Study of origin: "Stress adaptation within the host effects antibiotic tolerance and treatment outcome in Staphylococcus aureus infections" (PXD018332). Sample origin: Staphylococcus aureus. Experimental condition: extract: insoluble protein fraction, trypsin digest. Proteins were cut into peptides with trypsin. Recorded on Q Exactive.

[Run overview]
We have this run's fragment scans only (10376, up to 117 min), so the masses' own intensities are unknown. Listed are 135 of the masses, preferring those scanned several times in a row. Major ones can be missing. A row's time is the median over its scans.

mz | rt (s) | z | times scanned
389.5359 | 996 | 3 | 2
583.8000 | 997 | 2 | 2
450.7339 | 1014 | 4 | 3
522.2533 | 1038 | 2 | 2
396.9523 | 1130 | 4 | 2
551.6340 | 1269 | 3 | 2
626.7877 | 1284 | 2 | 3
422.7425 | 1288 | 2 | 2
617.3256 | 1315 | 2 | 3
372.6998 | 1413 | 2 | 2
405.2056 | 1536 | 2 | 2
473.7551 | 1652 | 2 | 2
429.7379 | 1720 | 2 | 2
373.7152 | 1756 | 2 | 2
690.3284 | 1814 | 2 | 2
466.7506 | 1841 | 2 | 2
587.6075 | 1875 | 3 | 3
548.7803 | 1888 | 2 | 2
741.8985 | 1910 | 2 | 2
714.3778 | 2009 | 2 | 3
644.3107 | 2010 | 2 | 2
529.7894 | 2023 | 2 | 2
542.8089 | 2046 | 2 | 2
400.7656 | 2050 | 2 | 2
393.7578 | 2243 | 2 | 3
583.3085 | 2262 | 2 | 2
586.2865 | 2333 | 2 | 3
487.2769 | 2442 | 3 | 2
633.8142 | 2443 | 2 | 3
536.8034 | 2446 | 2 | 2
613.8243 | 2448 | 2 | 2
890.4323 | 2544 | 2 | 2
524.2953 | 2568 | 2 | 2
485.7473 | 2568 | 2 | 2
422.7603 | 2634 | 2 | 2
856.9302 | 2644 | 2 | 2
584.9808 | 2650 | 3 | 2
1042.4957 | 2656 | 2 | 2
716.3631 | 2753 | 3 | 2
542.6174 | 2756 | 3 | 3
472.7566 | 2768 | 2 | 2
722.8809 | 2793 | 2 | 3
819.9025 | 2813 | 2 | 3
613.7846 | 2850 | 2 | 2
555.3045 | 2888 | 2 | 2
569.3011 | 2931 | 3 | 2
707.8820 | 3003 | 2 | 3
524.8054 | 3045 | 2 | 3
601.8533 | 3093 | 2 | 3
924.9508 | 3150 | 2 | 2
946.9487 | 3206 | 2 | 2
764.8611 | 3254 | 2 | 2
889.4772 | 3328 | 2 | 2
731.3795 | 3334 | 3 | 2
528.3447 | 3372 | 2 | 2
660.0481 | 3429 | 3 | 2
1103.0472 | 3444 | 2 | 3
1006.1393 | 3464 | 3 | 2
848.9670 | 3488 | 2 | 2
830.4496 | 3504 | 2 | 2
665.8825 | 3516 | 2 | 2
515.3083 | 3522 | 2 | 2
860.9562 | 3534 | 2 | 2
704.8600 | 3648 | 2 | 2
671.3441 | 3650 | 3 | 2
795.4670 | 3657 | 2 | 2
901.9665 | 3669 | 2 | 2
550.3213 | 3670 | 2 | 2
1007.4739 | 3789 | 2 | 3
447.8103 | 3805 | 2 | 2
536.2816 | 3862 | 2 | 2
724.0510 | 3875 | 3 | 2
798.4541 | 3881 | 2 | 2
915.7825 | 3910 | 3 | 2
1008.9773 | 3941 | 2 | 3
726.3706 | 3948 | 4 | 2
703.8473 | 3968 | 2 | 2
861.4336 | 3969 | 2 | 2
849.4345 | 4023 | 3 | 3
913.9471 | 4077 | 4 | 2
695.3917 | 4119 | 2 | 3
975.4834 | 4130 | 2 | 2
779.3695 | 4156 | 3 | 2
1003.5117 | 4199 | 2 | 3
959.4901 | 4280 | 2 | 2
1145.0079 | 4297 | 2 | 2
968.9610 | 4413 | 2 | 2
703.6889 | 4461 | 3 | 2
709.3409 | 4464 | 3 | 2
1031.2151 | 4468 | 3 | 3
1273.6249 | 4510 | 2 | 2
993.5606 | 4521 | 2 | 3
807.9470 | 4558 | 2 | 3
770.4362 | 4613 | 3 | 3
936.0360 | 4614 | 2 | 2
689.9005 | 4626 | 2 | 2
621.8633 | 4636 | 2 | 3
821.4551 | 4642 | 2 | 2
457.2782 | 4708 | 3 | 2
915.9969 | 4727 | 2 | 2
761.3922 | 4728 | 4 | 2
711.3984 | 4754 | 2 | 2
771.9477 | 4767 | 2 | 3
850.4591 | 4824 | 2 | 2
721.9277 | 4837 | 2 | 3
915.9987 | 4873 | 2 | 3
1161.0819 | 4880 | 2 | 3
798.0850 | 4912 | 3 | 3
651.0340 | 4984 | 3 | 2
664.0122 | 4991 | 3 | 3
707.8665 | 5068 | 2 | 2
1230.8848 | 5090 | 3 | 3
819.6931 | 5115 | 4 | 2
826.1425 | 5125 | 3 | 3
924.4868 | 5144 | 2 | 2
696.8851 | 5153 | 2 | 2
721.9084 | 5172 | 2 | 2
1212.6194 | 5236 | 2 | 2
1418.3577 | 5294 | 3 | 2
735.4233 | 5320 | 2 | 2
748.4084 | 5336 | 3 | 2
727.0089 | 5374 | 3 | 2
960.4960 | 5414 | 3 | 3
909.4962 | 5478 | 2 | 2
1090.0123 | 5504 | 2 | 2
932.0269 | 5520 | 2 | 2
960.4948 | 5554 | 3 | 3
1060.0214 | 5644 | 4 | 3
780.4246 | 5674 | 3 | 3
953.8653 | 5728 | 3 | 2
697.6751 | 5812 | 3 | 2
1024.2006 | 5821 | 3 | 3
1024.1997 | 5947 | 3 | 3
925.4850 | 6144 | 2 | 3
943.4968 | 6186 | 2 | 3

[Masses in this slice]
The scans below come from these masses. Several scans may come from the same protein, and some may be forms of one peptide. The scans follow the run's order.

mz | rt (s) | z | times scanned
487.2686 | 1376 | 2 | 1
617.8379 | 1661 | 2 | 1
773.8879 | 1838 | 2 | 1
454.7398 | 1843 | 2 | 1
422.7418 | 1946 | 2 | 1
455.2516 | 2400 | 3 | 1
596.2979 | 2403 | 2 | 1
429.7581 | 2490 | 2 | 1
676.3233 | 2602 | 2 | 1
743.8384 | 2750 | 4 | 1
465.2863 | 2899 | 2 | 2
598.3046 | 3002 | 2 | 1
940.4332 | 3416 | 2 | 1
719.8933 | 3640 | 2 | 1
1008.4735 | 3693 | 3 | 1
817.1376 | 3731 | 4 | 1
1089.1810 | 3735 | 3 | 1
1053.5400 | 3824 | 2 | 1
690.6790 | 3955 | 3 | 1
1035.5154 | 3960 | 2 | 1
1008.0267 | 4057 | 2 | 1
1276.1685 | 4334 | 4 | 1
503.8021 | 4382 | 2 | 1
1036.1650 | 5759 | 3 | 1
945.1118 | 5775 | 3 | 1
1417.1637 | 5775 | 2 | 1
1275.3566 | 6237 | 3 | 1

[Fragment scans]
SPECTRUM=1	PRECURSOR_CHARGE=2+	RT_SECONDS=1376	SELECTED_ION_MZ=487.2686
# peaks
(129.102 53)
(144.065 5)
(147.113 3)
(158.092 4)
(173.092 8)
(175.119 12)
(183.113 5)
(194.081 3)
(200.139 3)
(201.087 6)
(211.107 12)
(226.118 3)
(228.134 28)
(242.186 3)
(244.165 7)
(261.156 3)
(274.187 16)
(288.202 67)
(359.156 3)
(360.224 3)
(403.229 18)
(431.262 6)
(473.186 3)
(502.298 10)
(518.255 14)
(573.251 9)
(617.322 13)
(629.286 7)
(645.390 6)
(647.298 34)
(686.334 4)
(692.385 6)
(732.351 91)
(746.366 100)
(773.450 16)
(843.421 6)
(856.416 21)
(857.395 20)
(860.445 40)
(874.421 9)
Sequence: IKDDVDLR, 0.50; or LKDDVDLR, 0.50
These differ only by I and L, which have the same mass.
Protein: Serine protease HtrA-like (degP, A0A811I6S9)
Matched peaks for the first candidate:
158.092 y1-NH3
175.119 y1
242.186 b2
288.202 y2
359.156 internal KDD
403.229 y3
502.298 y4
617.322 y5
686.334 b6
732.351 y6
843.421 y7-NH3
860.445 y7

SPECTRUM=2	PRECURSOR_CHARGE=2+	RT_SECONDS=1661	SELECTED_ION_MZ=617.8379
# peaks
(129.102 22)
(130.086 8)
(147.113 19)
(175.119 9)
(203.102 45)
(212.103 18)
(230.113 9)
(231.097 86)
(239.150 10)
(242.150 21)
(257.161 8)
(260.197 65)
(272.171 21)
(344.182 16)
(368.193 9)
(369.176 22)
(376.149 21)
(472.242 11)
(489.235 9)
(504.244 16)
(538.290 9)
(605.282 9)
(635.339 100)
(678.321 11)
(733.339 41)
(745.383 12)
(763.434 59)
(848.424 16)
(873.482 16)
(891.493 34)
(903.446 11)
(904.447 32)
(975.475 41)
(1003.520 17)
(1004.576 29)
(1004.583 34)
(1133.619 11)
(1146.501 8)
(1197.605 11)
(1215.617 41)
Sequence: TEIQKPYDLK, 0.99
Protein: Ornithine carbamoyltransferase, catabolic (arcB, P65601)
Matched peaks:
129.102 y1-H2O
130.086 y1-NH3
147.113 y1
203.102 a2
231.097 b2
242.150 internal IQ
257.161 internal QK
260.197 y2
344.182 b3
376.149 internal PYD
472.242 b4
489.235 internal PYDL
504.244 internal KPYD
538.290 y4
635.339 y5
763.434 y6
873.482 y7-H2O
891.493 y7
975.475 b8
1004.576 y8
1133.619 y9

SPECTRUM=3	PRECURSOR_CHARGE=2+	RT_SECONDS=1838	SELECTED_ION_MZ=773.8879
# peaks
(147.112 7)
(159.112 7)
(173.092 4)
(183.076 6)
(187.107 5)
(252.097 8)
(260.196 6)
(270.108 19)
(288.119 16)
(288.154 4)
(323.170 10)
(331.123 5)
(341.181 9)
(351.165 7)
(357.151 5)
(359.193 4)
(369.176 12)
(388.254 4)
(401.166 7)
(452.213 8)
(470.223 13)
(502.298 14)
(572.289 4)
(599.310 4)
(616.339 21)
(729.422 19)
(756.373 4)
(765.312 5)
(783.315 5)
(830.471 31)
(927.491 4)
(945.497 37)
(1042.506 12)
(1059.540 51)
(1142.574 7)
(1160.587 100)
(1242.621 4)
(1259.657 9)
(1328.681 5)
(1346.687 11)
Sequence: EASVTNDTLNNQIK, 0.99
Protein: D-aminoacyl-tRNA deacylase (dtd, P0A028)
Matched peaks:
147.112 y1
159.112 internal SV-CO
173.092 a2
183.076 b2-H2O
187.107 internal SV
260.196 y2
270.108 b3-H2O
288.119 b3
288.154 internal SVT
331.123 internal TND
357.151 internal NNQ
359.193 internal ASVT
369.176 b4-H2O
388.254 y3
470.223 b5-H2O
502.298 y4
572.289 y10-NH3^2
599.310 y5-NH3
616.339 y5
729.422 y6
830.471 y7
927.491 y8-H2O
945.497 y8
1042.506 y9-NH3
1059.540 y9
1142.574 y10-H2O
1160.587 y10
1242.621 y11-NH3
1259.657 y11
1328.681 y12-H2O
1346.687 y12

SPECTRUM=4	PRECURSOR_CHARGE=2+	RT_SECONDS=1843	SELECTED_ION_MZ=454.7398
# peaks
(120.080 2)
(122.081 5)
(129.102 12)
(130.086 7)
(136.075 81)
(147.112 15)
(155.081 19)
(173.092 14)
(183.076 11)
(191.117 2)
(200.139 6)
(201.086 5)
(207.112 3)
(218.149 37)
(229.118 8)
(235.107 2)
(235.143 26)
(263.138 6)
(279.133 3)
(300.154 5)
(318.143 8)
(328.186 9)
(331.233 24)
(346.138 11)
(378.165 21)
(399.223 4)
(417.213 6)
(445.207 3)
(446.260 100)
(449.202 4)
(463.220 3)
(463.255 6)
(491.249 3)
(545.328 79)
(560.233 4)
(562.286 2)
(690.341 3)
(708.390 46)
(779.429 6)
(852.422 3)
Sequence: EAYVDIAK, 0.99
Protein: Ornithine carbamoyltransferase, catabolic (arcB, P65601)
Matched peaks:
129.102 y1-H2O
130.086 y1-NH3
136.075 imm Y
147.112 y1
173.092 a2
183.076 b2-H2O
200.139 y2-H2O
201.086 b2
207.112 internal AY-CO
218.149 y2
229.118 internal DI
235.107 internal AY
235.143 internal YV-CO
263.138 internal YV
300.154 internal DIA
328.186 internal VDI
331.233 y3
346.138 b3-H2O
378.165 internal YVD
399.223 internal VDIA
445.207 b4-H2O
446.260 y4
449.202 internal AYVD
463.220 b4
491.249 internal YVDI
545.328 y5
560.233 b5-H2O
708.390 y6
779.429 y7

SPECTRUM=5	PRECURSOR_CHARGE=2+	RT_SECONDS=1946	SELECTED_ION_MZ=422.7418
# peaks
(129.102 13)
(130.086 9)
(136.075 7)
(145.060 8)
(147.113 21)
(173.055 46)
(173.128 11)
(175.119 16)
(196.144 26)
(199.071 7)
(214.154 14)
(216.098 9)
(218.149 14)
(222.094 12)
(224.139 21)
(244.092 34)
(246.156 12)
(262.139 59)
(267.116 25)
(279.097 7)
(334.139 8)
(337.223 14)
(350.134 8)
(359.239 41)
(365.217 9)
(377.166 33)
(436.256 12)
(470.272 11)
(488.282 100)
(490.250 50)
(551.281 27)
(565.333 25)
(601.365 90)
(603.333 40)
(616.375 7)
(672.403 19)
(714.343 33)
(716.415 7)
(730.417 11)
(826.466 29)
Sequence: QLILDDK, 0.99
Protein: UPF0355 protein SAV0387 (SAV0387, Q99WJ2)
Matched peaks:
129.102 y1-H2O
130.086 y1-NH3
147.113 y1
214.154 a2
224.139 b2-H2O
262.139 y2
337.223 b3-H2O
377.166 y3
490.250 y4
565.333 b5-H2O
603.333 y5
716.415 y6
Apparently also in the isolation window: DGALELAR (2+), giving b2 173.055, y1 175.119, b3 244.092, y2 246.156, y3 359.239, y4 488.282, y5 601.365, y6 672.403

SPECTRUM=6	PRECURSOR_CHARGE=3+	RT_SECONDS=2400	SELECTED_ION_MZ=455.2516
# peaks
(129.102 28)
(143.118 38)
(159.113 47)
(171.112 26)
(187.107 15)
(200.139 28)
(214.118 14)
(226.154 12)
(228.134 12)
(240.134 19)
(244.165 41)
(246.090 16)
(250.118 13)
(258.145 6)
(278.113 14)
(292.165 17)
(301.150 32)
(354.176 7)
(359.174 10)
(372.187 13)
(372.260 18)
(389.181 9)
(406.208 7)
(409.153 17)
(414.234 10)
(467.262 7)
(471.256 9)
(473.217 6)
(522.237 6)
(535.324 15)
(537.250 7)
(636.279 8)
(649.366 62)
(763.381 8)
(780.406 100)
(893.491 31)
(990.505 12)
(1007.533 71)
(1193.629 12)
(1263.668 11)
Sequence: VASVNIMNYKPK, 0.99
Protein: Large ribosomal subunit protein uL23 (rplW, Q99S23)
Matched peaks:
129.102 y1-H2O
143.118 a2
159.113 internal SV-CO
171.112 b2
187.107 internal SV
200.139 internal NI-CO
214.118 internal VN
226.154 y2-H2O
228.134 internal NI
240.134 b3-H2O
244.165 y2
246.090 internal MN
250.118 internal NY-CO
258.145 b3
278.113 internal NY
292.165 internal YK
301.150 internal SVN
359.174 internal NIM
372.187 internal ASVN
372.260 y3
406.208 internal NYK
409.153 internal MNY
414.234 internal SVNI
471.256 b5
473.217 internal NIMN
522.237 internal IMNY
535.324 y4
537.250 internal MNYK
649.366 y5
763.381 y6-NH3
780.406 y6
893.491 y7
990.505 y8-NH3
1007.533 y8
1193.629 y10

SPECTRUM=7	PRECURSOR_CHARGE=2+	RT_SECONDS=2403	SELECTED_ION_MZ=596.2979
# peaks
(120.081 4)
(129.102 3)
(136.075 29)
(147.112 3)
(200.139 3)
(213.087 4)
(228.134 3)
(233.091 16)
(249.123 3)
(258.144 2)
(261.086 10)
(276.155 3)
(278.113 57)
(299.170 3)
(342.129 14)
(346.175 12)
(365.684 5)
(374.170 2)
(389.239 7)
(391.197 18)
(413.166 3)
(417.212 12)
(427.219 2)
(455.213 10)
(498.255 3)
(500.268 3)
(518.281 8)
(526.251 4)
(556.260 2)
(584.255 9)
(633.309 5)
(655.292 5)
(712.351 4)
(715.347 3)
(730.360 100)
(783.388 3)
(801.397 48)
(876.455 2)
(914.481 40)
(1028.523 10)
Sequence: YNLAPDELEK, 0.99
Protein: UPF0355 protein SAV0387 (SAV0387, Q99WJ2)
Matched peaks:
129.102 y1-H2O
136.075 imm Y
147.112 y1
200.139 internal NL-CO
213.087 internal PD
228.134 internal NL
258.144 y2-H2O
261.086 b2-NH3
276.155 y2
278.113 b2
299.170 internal NLA
342.129 internal PDE
365.684 y6^2
374.170 b3-NH3
389.239 y3
391.197 b3
413.166 internal APDE
455.213 internal PDEL
500.268 y4-H2O
518.281 y4
584.255 internal PDELE
633.309 y5
712.351 y6-H2O
730.360 y6
783.388 y7-H2O
801.397 y7
914.481 y8
1028.523 y9

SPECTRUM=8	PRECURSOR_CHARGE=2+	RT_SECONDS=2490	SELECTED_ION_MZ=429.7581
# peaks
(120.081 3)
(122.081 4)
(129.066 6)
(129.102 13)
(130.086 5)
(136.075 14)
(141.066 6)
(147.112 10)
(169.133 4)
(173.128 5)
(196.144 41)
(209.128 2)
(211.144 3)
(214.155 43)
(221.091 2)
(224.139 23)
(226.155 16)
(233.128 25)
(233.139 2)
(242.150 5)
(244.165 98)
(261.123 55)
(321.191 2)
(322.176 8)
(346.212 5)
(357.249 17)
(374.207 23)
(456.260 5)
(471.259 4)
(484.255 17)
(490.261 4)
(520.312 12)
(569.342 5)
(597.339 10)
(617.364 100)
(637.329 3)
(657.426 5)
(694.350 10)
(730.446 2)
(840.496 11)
Sequence: QLPYIPK, 0.99
Protein: NupC/NupG family nucleoside CNT transporter (D7S40_13770, A0A641A439)
Matched peaks:
129.102 y1-H2O
130.086 y1-NH3
136.075 imm Y
147.112 y1
211.144 internal LP
214.155 a2
224.139 b2-H2O
226.155 y2-H2O
233.128 internal PY-CO
242.150 b2
244.165 y2
261.123 internal PY
321.191 b3-H2O
322.176 b3-NH3
357.249 y3
374.207 internal LPY
471.259 internal PYIP
484.255 b4-H2O
520.312 y4
597.339 b5-H2O
617.364 y5
730.446 y6

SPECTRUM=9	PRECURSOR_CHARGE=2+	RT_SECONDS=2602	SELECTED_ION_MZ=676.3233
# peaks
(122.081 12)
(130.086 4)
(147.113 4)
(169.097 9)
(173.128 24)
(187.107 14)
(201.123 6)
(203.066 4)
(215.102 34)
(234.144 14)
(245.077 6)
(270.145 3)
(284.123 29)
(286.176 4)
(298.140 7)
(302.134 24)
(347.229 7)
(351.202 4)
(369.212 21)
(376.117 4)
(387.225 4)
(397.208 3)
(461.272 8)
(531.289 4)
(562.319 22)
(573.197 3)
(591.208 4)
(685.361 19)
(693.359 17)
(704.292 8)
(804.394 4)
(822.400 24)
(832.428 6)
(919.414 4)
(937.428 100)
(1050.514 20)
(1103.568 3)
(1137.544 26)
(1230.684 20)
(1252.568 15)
Sequence: VDSIDEMTNLSK, 0.99
Protein: Probable dual-specificity RNA methyltransferase RlmN (rlmN, Q99UQ0)
Matched peaks:
130.086 y1-NH3
147.113 y1
173.128 internal SI-CO
187.107 a2
201.123 internal SI
203.066 internal DS
215.102 b2
234.144 y2
245.077 internal DE
284.123 b3-H2O
302.134 b3
347.229 y3
376.117 internal DEM
397.208 b4-H2O
461.272 y4
562.319 y5
693.359 y6
804.394 y7-H2O
822.400 y7
919.414 y8-H2O
937.428 y8
1050.514 y9
1137.544 y10
1252.568 y11

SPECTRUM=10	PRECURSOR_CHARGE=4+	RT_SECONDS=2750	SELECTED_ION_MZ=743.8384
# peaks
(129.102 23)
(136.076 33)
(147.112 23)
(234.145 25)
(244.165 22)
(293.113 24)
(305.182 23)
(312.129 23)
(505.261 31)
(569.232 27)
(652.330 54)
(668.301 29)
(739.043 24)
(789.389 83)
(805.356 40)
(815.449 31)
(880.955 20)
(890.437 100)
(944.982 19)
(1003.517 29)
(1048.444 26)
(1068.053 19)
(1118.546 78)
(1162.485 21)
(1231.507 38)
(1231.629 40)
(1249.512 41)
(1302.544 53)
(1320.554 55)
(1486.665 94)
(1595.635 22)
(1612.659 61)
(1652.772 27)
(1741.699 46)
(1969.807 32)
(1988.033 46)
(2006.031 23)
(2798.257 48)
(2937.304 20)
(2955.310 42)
Sequence: SSHQEVHENNSAYEEIDITHFAEASK, 0.99
Protein: a variant or close relative of UPF0355 protein SAV0387 (SAV0387, Q99WJ2)
Matched peaks:
129.102 y1-H2O
136.076 imm Y
147.112 y1
234.145 y2
293.113 internal YE
305.182 y3
312.129 b3
505.261 y5
569.232 b5
652.330 y6
668.301 b6
789.389 y7
805.356 b7
890.437 y8
1003.517 y9
1048.444 b9
1118.546 y10
1162.485 b10
1231.507 b11-H2O
1231.629 y11
1249.512 b11
1302.544 b12-H2O
1320.554 b12
1486.665 parent^2
1595.635 b14-NH3
1612.659 b14
1652.772 y14
1741.699 b15
1969.807 b17
2798.257 y24

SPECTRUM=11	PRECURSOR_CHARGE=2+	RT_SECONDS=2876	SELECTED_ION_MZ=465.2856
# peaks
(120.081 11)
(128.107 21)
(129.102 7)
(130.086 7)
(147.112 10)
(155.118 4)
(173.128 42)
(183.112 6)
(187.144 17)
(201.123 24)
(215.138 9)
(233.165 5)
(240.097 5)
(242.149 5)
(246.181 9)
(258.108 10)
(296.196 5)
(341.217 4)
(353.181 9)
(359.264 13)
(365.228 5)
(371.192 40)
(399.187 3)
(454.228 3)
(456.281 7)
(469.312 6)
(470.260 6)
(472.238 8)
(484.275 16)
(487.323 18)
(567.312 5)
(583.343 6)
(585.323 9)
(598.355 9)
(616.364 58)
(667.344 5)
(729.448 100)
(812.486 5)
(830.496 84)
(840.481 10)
Sequence: VTIEQLVK, 0.99
Protein: Serine protease HtrA-like (degP, A0A811I6S9)
Matched peaks:
129.102 y1-H2O
130.086 y1-NH3
147.112 y1
173.128 a2
183.112 b2-H2O
187.144 internal TI-CO
201.123 b2
215.138 internal TI
240.097 internal EQ-H2O
242.149 internal QL
246.181 y2
258.108 internal EQ
296.196 b3-H2O
341.217 internal QLV
353.181 internal IEQ-H2O
359.264 y3
365.228 y6^2
371.192 internal IEQ
456.281 parent-H2O^2
469.312 y4-H2O
470.260 internal EQLV
472.238 internal TIEQ
484.275 internal IEQL
487.323 y4
598.355 y5-H2O
616.364 y5
729.448 y6
812.486 y7-H2O
830.496 y7

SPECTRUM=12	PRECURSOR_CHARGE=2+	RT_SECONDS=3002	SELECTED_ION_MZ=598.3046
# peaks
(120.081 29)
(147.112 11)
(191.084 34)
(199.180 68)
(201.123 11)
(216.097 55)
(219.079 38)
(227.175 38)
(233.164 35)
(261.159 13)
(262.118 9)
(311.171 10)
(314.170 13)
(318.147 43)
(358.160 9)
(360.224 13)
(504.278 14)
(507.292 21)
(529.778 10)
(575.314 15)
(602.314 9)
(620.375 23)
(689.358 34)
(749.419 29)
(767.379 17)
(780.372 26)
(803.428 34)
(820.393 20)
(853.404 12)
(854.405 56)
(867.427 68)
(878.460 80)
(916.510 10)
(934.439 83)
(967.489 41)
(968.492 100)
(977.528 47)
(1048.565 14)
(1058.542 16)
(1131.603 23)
Sequence: M(ox)AVEEIFNVK, 0.99
Protein: Large ribosomal subunit protein uL23 (rplW, Q99S23)
Matched peaks:
120.081 imm F
147.112 y1
191.084 a2
219.079 b2
318.147 b3
358.160 internal VEE
360.224 y3
507.292 y4
620.375 y5
749.419 y6
878.460 y7
977.528 y8
1048.565 y9

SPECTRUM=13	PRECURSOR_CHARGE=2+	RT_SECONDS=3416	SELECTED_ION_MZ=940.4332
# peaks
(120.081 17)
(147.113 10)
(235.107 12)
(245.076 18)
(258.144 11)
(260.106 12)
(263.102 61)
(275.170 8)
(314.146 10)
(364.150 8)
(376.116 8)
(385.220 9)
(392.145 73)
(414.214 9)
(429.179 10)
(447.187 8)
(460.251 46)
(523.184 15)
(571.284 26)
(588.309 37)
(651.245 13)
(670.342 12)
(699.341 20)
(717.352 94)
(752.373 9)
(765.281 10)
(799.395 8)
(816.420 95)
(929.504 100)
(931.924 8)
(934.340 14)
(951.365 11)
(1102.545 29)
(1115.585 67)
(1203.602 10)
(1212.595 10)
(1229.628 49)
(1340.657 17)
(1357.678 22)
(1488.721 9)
Sequence: FDEMQNWLVEQGQQK, 0.99
Protein: Probable dual-specificity RNA methyltransferase RlmN (rlmN, Q99UQ0)
Matched peaks:
120.081 imm F
147.113 y1
235.107 a2
245.076 internal DE
258.144 y2-NH3
260.106 internal MQ
263.102 b2
275.170 y2
314.146 internal QGQ
364.150 a3
376.116 internal DEM
385.220 y3-H2O
392.145 b3
414.214 internal NWL
460.251 y4
523.184 b4
571.284 y5-NH3
588.309 y5
651.245 b5
670.342 y11-H2O^2
699.341 y6-H2O
717.352 y6
765.281 b6
799.395 y7-NH3
816.420 y7
929.504 y8
931.924 parent-NH3^2
934.340 b7-NH3
951.365 b7
1115.585 y9
1212.595 y10-NH3
1229.628 y10
1340.657 y11-NH3
1357.678 y11
1488.721 y12

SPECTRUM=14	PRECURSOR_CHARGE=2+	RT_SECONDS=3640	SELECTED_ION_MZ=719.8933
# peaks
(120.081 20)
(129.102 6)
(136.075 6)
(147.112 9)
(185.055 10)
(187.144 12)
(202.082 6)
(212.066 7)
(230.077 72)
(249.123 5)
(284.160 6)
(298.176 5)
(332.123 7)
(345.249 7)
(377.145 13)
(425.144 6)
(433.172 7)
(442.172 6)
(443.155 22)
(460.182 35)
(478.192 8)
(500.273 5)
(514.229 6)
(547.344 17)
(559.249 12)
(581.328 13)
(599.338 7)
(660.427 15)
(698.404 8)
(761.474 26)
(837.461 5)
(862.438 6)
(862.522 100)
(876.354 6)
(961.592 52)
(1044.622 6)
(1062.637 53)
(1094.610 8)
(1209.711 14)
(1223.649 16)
Sequence: DNFTVTTLTTVVK, 0.99
Protein: Probable dual-specificity RNA methyltransferase RlmN (rlmN, Q99UQ0)
Matched peaks:
120.081 imm F
129.102 y1-H2O
147.112 y1
202.082 a2
212.066 b2-H2O
230.077 b2
249.123 internal FT
345.249 y3
377.145 b3
460.182 b4-H2O
478.192 b4
547.344 y5
559.249 b5-H2O
660.427 y6
761.474 y7
862.522 y8
961.592 y9
1044.622 y10-H2O
1062.637 y10
1209.711 y11

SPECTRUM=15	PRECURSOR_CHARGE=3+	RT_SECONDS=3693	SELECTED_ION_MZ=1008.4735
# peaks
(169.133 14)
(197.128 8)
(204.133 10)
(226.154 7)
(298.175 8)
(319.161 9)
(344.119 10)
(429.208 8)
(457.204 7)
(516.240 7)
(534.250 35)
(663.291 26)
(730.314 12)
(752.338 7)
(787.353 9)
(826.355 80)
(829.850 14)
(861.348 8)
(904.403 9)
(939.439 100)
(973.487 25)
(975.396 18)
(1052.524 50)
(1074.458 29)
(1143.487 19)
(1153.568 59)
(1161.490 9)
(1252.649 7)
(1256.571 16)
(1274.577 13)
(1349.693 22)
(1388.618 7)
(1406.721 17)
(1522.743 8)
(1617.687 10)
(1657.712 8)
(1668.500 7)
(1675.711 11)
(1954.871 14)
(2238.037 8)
Sequence: TGEFGTHMNVSINNDGPVTIIYESQDGK, 0.99
Protein: D-aminoacyl-tRNA deacylase (dtd, P0A028)
Matched peaks:
169.133 internal PV-CO
197.128 internal PV
204.133 y2
298.175 internal PVT
319.161 y3
344.119 internal NND
429.208 y4-H2O
457.204 internal INND
516.240 y5-H2O
534.250 y5
663.291 y6
730.314 b7
826.355 y7
861.348 b8
939.439 y8
975.396 b9
1052.524 y9
1074.458 b10
1143.487 b11-H2O
1153.568 y10
1161.490 b11
1252.649 y11
1256.571 b12-H2O
1274.577 b12
1349.693 y12
1388.618 b13
1406.721 y13
1617.687 b15
1954.871 b19-NH3

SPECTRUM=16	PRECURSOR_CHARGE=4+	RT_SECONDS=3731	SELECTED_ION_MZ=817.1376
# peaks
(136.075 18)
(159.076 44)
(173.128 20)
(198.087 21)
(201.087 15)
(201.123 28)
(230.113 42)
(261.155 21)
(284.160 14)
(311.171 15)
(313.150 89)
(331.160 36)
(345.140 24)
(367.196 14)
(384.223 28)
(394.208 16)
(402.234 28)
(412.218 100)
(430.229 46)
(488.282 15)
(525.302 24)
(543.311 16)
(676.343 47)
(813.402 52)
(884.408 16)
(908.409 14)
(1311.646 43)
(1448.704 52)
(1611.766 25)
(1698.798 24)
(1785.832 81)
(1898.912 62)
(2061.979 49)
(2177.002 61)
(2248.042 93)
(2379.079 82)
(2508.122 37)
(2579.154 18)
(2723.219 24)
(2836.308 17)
Sequence: TGATVIGSAEMADYLSSYHGVENVHGMNIGGK, 0.99
Protein: UPF0173 metal-dependent hydrolase SAV1707 (SAV1707, P67325)
Matched peaks:
136.075 imm Y
159.076 b2
173.128 internal TV-CO
201.087 internal AE
201.123 internal TV
230.113 b3
261.155 y3
313.150 b4-H2O
331.160 b4
345.140 internal GSAE
402.234 a5
412.218 b5-H2O
430.229 b5
488.282 y5
525.302 b6-H2O
543.311 b6
676.343 y7
813.402 y8
884.408 y17-H2O^2
908.409 y26^3
1311.646 y13
1448.704 y14
1611.766 y15
1698.798 y16
1785.832 y17
1898.912 y18
2061.979 y19
2177.002 y20
2248.042 y21
2379.079 y22
2508.122 y23
2579.154 y24
2723.219 y26
2836.308 y27

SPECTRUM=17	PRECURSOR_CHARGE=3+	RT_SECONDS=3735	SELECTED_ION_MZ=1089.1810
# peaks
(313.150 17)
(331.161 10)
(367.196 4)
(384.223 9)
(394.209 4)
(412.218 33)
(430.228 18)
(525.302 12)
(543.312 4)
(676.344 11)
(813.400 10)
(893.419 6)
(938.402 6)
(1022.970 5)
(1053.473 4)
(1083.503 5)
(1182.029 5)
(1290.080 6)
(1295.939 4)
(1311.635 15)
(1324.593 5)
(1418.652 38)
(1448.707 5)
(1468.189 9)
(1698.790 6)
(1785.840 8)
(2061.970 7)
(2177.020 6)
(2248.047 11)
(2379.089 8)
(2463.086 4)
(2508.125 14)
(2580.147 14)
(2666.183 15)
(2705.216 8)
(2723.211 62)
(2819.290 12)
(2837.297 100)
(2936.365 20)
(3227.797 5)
Same neutral mass as scan 16, in a different charge state and at about the same time. Shared peaks include scan 16's y16, y17, y19, y20, y21, y22, y23 and y26.
Sequence: TGATVIGSAEMADYLSSYHGVENVHGMNIGGK, 0.99
Protein: UPF0173 metal-dependent hydrolase SAV1707 (SAV1707, P67325)
Matched peaks:
313.150 b4-H2O
331.161 b4
412.218 b5-H2O
430.228 b5
525.302 b6-H2O
543.312 b6
676.344 y7
813.400 y8
893.419 y17^2
1022.970 y19-NH3^2
1083.503 parent-NH3^3
1290.080 y24^2
1311.635 y13
1324.593 y25-H2O^2
1418.652 y27^2
1448.707 y14
1468.189 y28^2
1698.790 y16
1785.840 y17
2061.970 y19
2177.020 y20
2248.047 y21
2379.089 y22
2508.125 y23
2666.183 y25
2705.216 y26-H2O
2723.211 y26
2819.290 y27-NH3

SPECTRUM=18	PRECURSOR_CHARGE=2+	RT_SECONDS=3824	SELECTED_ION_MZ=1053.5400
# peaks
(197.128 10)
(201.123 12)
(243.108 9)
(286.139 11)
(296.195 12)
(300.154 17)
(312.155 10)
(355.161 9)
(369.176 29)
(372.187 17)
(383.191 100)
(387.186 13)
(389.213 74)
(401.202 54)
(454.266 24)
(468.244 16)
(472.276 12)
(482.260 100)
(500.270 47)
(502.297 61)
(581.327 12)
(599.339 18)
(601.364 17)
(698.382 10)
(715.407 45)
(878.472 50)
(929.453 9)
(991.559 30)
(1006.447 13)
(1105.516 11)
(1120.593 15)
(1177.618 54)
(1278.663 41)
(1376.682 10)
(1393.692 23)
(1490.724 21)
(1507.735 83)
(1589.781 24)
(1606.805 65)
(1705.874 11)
Sequence: ADITVVNDTGELYNVINQK, 0.99
Protein: UPF0355 protein SAV0387 (SAV0387, Q99WJ2)
Matched peaks:
201.123 internal TV
243.108 internal NQ
300.154 b3
372.187 y3-NH3
383.191 b4-H2O
389.213 y3
401.202 b4
472.276 a5
482.260 b5-H2O
500.270 b5
502.297 y4
581.327 b6-H2O
599.339 b6
601.364 y5
698.382 y6-NH3
715.407 y6
878.472 y7
929.453 b9
991.559 y8
1120.593 y9
1177.618 y10
1278.663 y11
1393.692 y12
1507.735 y13
1589.781 y14-NH3
1606.805 y14
1705.874 y15

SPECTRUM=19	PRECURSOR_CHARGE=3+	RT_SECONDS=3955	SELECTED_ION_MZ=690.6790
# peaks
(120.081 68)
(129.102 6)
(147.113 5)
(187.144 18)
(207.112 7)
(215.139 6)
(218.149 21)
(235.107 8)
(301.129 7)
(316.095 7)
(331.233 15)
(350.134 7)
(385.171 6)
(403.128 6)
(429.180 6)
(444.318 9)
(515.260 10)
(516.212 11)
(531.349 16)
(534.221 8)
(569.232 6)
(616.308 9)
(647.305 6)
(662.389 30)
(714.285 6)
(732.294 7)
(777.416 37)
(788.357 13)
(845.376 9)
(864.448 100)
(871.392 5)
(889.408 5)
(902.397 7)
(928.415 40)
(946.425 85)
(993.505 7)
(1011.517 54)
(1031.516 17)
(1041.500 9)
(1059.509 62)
Sequence: TIYHTGDTGLFSDMSLIAK, 0.99
Protein: UPF0173 metal-dependent hydrolase SAV1707 (SAV1707, P67325)
Matched peaks:
120.081 imm F
129.102 y1-H2O
147.113 y1
187.144 a2
207.112 internal FS-CO
215.139 b2
218.149 y2
235.107 internal FS
301.129 internal YH
331.233 y3
350.134 internal FSD
444.318 y4
515.260 b4
531.349 y5
616.308 b5
647.305 b12^2
662.389 y6
777.416 y7
788.357 b7
864.448 y8
871.392 b8-H2O
889.408 b8
928.415 b9-H2O
946.425 b9
993.505 y9-H2O
1011.517 y9
1031.516 a10
1041.500 b10-H2O
1059.509 b10

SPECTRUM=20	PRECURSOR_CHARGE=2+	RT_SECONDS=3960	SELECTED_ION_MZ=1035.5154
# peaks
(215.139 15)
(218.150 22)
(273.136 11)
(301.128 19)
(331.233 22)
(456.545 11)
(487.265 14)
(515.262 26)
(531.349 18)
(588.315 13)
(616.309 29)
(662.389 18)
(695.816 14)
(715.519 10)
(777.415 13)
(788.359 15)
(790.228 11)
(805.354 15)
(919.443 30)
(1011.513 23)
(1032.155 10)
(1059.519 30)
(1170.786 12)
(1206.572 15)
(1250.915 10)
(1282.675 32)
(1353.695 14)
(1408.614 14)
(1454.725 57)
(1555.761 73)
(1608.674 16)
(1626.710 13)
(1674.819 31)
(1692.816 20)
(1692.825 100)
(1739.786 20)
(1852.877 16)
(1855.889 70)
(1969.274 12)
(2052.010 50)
The same neutral mass as scan 19, in a different charge state and at about the same time. Shared peaks include that scan's b7, b10, y2, y3, y5, y6, y7 and y9.
Sequence: TIYHTGDTGLFSDMSLIAK, 0.99
Protein: UPF0173 metal-dependent hydrolase SAV1707 (SAV1707, P67325)
Matched peaks:
215.139 b2
218.150 y2
273.136 internal YH-CO
301.128 internal YH
331.233 y3
487.265 a4
515.262 b4
531.349 y5
588.315 a5
616.309 b5
662.389 y6
695.816 b13-H2O^2
777.415 y7
788.359 b7
919.443 y17-H2O^2
1011.513 y9
1059.519 b10
1206.572 b11
1282.675 y12
1454.725 y14
1555.761 y15
1626.710 b15
1674.819 y16-H2O
1692.825 y16
1739.786 b16
1852.877 b17
1855.889 y17

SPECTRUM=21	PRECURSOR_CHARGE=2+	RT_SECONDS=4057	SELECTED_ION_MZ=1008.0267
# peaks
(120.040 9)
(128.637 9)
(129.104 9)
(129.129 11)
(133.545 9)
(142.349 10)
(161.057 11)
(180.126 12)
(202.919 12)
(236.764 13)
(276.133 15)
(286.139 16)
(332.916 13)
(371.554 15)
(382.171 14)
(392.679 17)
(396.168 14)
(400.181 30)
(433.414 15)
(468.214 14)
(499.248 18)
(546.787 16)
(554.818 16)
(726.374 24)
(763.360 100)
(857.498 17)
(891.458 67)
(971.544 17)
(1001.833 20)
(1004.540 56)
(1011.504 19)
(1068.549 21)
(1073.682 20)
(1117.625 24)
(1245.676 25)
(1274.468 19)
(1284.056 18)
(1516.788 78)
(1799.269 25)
Sequence: DAVNVGDVQILKPGESVQF, 0.90
Protein: UPF0173 metal-dependent hydrolase SAV1707 (SAV1707, P67325)
Matched peaks:
276.133 y2-H2O
286.139 b3
382.171 b4-H2O
400.181 b4
499.248 b5
763.360 y7
891.458 y8
1004.540 y9
1011.504 b10
1117.625 y10
1245.676 y11
1516.788 y14

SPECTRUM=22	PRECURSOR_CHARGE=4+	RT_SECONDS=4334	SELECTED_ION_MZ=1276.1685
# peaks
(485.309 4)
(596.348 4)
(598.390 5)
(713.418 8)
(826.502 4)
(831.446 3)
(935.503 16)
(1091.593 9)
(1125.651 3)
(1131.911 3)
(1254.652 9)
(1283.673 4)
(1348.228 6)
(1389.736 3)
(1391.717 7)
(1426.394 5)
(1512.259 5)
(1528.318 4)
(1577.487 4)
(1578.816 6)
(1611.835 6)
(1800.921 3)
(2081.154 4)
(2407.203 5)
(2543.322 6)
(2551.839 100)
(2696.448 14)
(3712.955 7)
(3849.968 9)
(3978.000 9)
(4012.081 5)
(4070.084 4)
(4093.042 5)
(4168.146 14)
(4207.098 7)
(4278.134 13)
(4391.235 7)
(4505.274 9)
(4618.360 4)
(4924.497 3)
Sequence: unassigned

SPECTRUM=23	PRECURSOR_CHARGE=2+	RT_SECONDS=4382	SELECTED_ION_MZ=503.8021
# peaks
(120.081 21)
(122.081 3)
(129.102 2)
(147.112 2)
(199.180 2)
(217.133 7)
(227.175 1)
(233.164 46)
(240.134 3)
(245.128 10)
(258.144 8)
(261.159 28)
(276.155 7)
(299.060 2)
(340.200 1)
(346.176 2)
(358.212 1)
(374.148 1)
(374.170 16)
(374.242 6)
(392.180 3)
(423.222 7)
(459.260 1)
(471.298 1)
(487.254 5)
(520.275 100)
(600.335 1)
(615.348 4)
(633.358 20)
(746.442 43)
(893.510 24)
Sequence: IFLLPFEK, 0.99
Protein: Multidrug ABC transporter ATP-binding protein (TMSFP482_17330, A0A5S9EVK9)
Matched peaks:
120.081 imm F
129.102 y1-H2O
147.112 y1
199.180 internal LL-CO
217.133 internal PF-CO
227.175 internal LL
233.164 a2
245.128 internal PF
258.144 y2-H2O
261.159 b2
276.155 y2
358.212 internal LPF
374.170 internal PFE
374.242 b3
423.222 y3
471.298 internal FLLP
487.254 internal LPFE
520.275 y4
615.348 y5-H2O
633.358 y5
746.442 y6
893.510 y7

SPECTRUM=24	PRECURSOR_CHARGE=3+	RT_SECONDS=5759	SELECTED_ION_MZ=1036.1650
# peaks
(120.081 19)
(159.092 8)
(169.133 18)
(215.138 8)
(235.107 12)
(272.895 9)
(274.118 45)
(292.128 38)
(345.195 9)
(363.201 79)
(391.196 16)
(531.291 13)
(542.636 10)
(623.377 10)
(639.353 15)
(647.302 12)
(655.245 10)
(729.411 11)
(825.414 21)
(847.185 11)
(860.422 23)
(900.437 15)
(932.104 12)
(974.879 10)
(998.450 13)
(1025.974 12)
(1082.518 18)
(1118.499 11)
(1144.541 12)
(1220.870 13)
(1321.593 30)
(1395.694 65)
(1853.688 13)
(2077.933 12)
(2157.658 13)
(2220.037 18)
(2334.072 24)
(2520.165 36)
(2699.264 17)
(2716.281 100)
Sequence: FSGVPVWNGLTDDWHPTQMLADFMTIK, 0.90
Protein: Ornithine carbamoyltransferase, catabolic (arcB, P65601)
Matched peaks:
120.081 imm F
159.092 imm W
215.138 internal LT
235.107 b2
274.118 b3-H2O
292.128 b3
363.201 a4
391.196 b4
639.353 y5
825.414 y7
1395.694 y12
2220.037 y19
2334.072 y20
2520.165 y21
2699.264 y23-NH3
2716.281 y23

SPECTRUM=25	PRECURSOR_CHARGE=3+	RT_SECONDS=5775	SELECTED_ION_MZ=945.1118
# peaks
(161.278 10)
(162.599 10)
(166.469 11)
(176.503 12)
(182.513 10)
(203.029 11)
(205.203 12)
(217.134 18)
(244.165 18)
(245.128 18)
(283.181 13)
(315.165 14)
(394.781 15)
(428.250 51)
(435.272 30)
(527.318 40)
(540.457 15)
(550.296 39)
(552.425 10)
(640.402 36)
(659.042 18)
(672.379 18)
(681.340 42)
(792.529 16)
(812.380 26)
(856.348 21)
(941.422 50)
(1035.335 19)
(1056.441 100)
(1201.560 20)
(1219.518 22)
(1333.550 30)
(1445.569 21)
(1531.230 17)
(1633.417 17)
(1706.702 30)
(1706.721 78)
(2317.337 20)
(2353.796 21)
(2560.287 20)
Sequence: VSQIVIMGIGEPFENYDEMMDFLR, 0.99
Protein: Probable dual-specificity RNA methyltransferase RlmN (rlmN, Q99UQ0)
Matched peaks:
217.134 internal PF-CO
245.128 internal PF
315.165 b3
428.250 b4
435.272 y3
527.318 b5
550.296 y4
640.402 b6
681.340 y5
812.380 y6
941.422 y7
1056.441 y8
1219.518 y9
1333.550 y10
1445.569 y11-NH3
1706.721 y13

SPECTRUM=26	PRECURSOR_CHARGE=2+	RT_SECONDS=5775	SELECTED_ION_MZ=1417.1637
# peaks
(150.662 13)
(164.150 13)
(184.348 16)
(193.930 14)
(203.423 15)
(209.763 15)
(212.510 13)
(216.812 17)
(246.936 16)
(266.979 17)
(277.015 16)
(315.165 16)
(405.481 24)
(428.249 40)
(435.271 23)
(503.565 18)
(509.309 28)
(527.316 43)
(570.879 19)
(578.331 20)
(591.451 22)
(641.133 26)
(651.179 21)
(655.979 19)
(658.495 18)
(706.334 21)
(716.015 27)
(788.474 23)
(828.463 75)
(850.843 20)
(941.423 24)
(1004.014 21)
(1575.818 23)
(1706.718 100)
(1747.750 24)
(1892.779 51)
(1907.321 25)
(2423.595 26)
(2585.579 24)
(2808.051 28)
The same neutral mass as scan 25, at another charge and at about the same time. Recurring here: scan 25's b3, b4, b5, y3, y7 and y13.
Sequence: VSQIVIMGIGEPFENYDEMMDFLR, 0.90
Protein: Probable dual-specificity RNA methyltransferase RlmN (rlmN, Q99UQ0)
Matched peaks:
315.165 b3
428.249 b4
435.271 y3
509.309 b5-H2O
527.316 b5
828.463 b8
941.423 y7
1706.718 y13
1892.779 y15

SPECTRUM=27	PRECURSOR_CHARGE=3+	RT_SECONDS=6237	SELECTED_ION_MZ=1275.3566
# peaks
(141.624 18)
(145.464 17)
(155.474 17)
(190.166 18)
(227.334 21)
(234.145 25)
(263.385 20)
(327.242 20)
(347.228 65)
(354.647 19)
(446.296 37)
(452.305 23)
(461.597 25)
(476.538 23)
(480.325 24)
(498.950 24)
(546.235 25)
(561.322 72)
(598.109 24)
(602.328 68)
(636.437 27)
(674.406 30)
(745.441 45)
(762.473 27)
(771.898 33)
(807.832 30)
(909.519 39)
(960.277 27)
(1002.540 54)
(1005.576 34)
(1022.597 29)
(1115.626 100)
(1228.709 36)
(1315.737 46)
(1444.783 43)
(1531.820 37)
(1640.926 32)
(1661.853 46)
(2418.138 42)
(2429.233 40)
Sequence: IFLNNPPILILDEATSALDLESESIIQEALDVLSK, 0.90
Protein: Putative multidrug export ATP-binding/permease protein SAV1866 (SAV1866, Q99T13)
Matched peaks:
234.145 y2
347.228 y3
446.296 y4
561.322 y5
602.328 b5
674.406 y6
745.441 y7
909.519 b8
1002.540 y9
1005.576 b9-NH3
1022.597 b9
1115.626 y10
1228.709 y11
1315.737 y12
1444.783 y13
1531.820 y14

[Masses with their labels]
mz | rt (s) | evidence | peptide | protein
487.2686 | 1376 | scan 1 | IKDDVDLR (I or L uncertain) | degP
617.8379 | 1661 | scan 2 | TEIQKPYDLK | arcB
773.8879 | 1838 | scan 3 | EASVTNDTLNNQIK | dtd
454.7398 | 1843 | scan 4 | EAYVDIAK | arcB
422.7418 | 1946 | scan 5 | QLILDDK | SAV0387
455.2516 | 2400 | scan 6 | VASVNIMNYKPK | rplW
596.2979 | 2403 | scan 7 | YNLAPDELEK | SAV0387
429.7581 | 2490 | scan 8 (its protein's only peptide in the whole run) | QLPYIPK | NupC/NupG family nucleoside CNT transporter (A0A641A439) (rests on one peptide)
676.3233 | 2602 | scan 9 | VDSIDEMTNLSK | rlmN
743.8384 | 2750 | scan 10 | SSHQEVHENNSAYEEIDITHFAEASK | a variant or close relative of SAV0387
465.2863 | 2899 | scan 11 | VTIEQLVK | degP
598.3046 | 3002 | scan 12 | M(ox)AVEEIFNVK | rplW
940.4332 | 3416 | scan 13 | FDEMQNWLVEQGQQK | rlmN
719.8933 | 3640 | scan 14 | DNFTVTTLTTVVK | rlmN
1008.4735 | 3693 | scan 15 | TGEFGTHMNVSINNDGPVTIIYESQDGK | dtd
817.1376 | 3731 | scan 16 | TGATVIGSAEMADYLSSYHGVENVHGMNIGGK | SAV1707
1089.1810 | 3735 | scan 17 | TGATVIGSAEMADYLSSYHGVENVHGMNIGGK | SAV1707
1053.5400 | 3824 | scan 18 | ADITVVNDTGELYNVINQK | SAV0387
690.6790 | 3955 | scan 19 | TIYHTGDTGLFSDMSLIAK | SAV1707
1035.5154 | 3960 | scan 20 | TIYHTGDTGLFSDMSLIAK | SAV1707
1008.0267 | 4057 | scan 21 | DAVNVGDVQILKPGESVQF | SAV1707
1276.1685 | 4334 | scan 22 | unknown | -
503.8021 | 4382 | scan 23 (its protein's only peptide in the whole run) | IFLLPFEK | Multidrug ABC transporter ATP-binding protein (A0A5S9EVK9) (rests on one peptide)
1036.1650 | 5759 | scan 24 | FSGVPVWNGLTDDWHPTQMLADFMTIK | arcB
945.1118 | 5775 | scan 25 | VSQIVIMGIGEPFENYDEMMDFLR | rlmN
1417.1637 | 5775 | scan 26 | VSQIVIMGIGEPFENYDEMMDFLR | rlmN
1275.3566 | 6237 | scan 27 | IFLNNPPILILDEATSALDLESESIIQEALDVLSK | SAV1866

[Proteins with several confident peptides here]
- Scans 1 and 11: 2 peptides of Serine protease HtrA-like (degP, A0A811I6S9). These scans cover residues 293-300 and 360-367 of its 424 residues.
- Scans 2, 4 and 24: 3 peptides of Ornithine carbamoyltransferase, catabolic (arcB, P65601). These scans cover residues 2-11, 126-152 and 200-207 of its 336 residues.
- Scans 3 and 15: 2 peptides of D-aminoacyl-tRNA deacylase (dtd, P0A028). These scans cover residues 10-23 and 121-148 of its 150 residues.
- Scans 5, 7, 10 and 18: 4 peptides of UPF0355 protein SAV0387 (SAV0387, Q99WJ2) or of its close relatives.
- Scans 6 and 12: 2 peptides of Large ribosomal subunit protein uL23 (rplW, Q99S23). These scans cover residues 40-61 of its 91 residues.
- Scans 9, 13, 14, 25 and 26: 4 peptides of Probable dual-specificity RNA methyltransferase RlmN (rlmN, Q99UQ0). These scans cover residues 26-40, 55-66, 74-86 and 168-191 of its 364 residues.
- Scans 16, 17, 19, 20 and 21: 3 peptides of UPF0173 metal-dependent hydrolase SAV1707 (SAV1707, P67325). These scans cover residues 64-95, 138-156 and 211-229 of its 229 residues.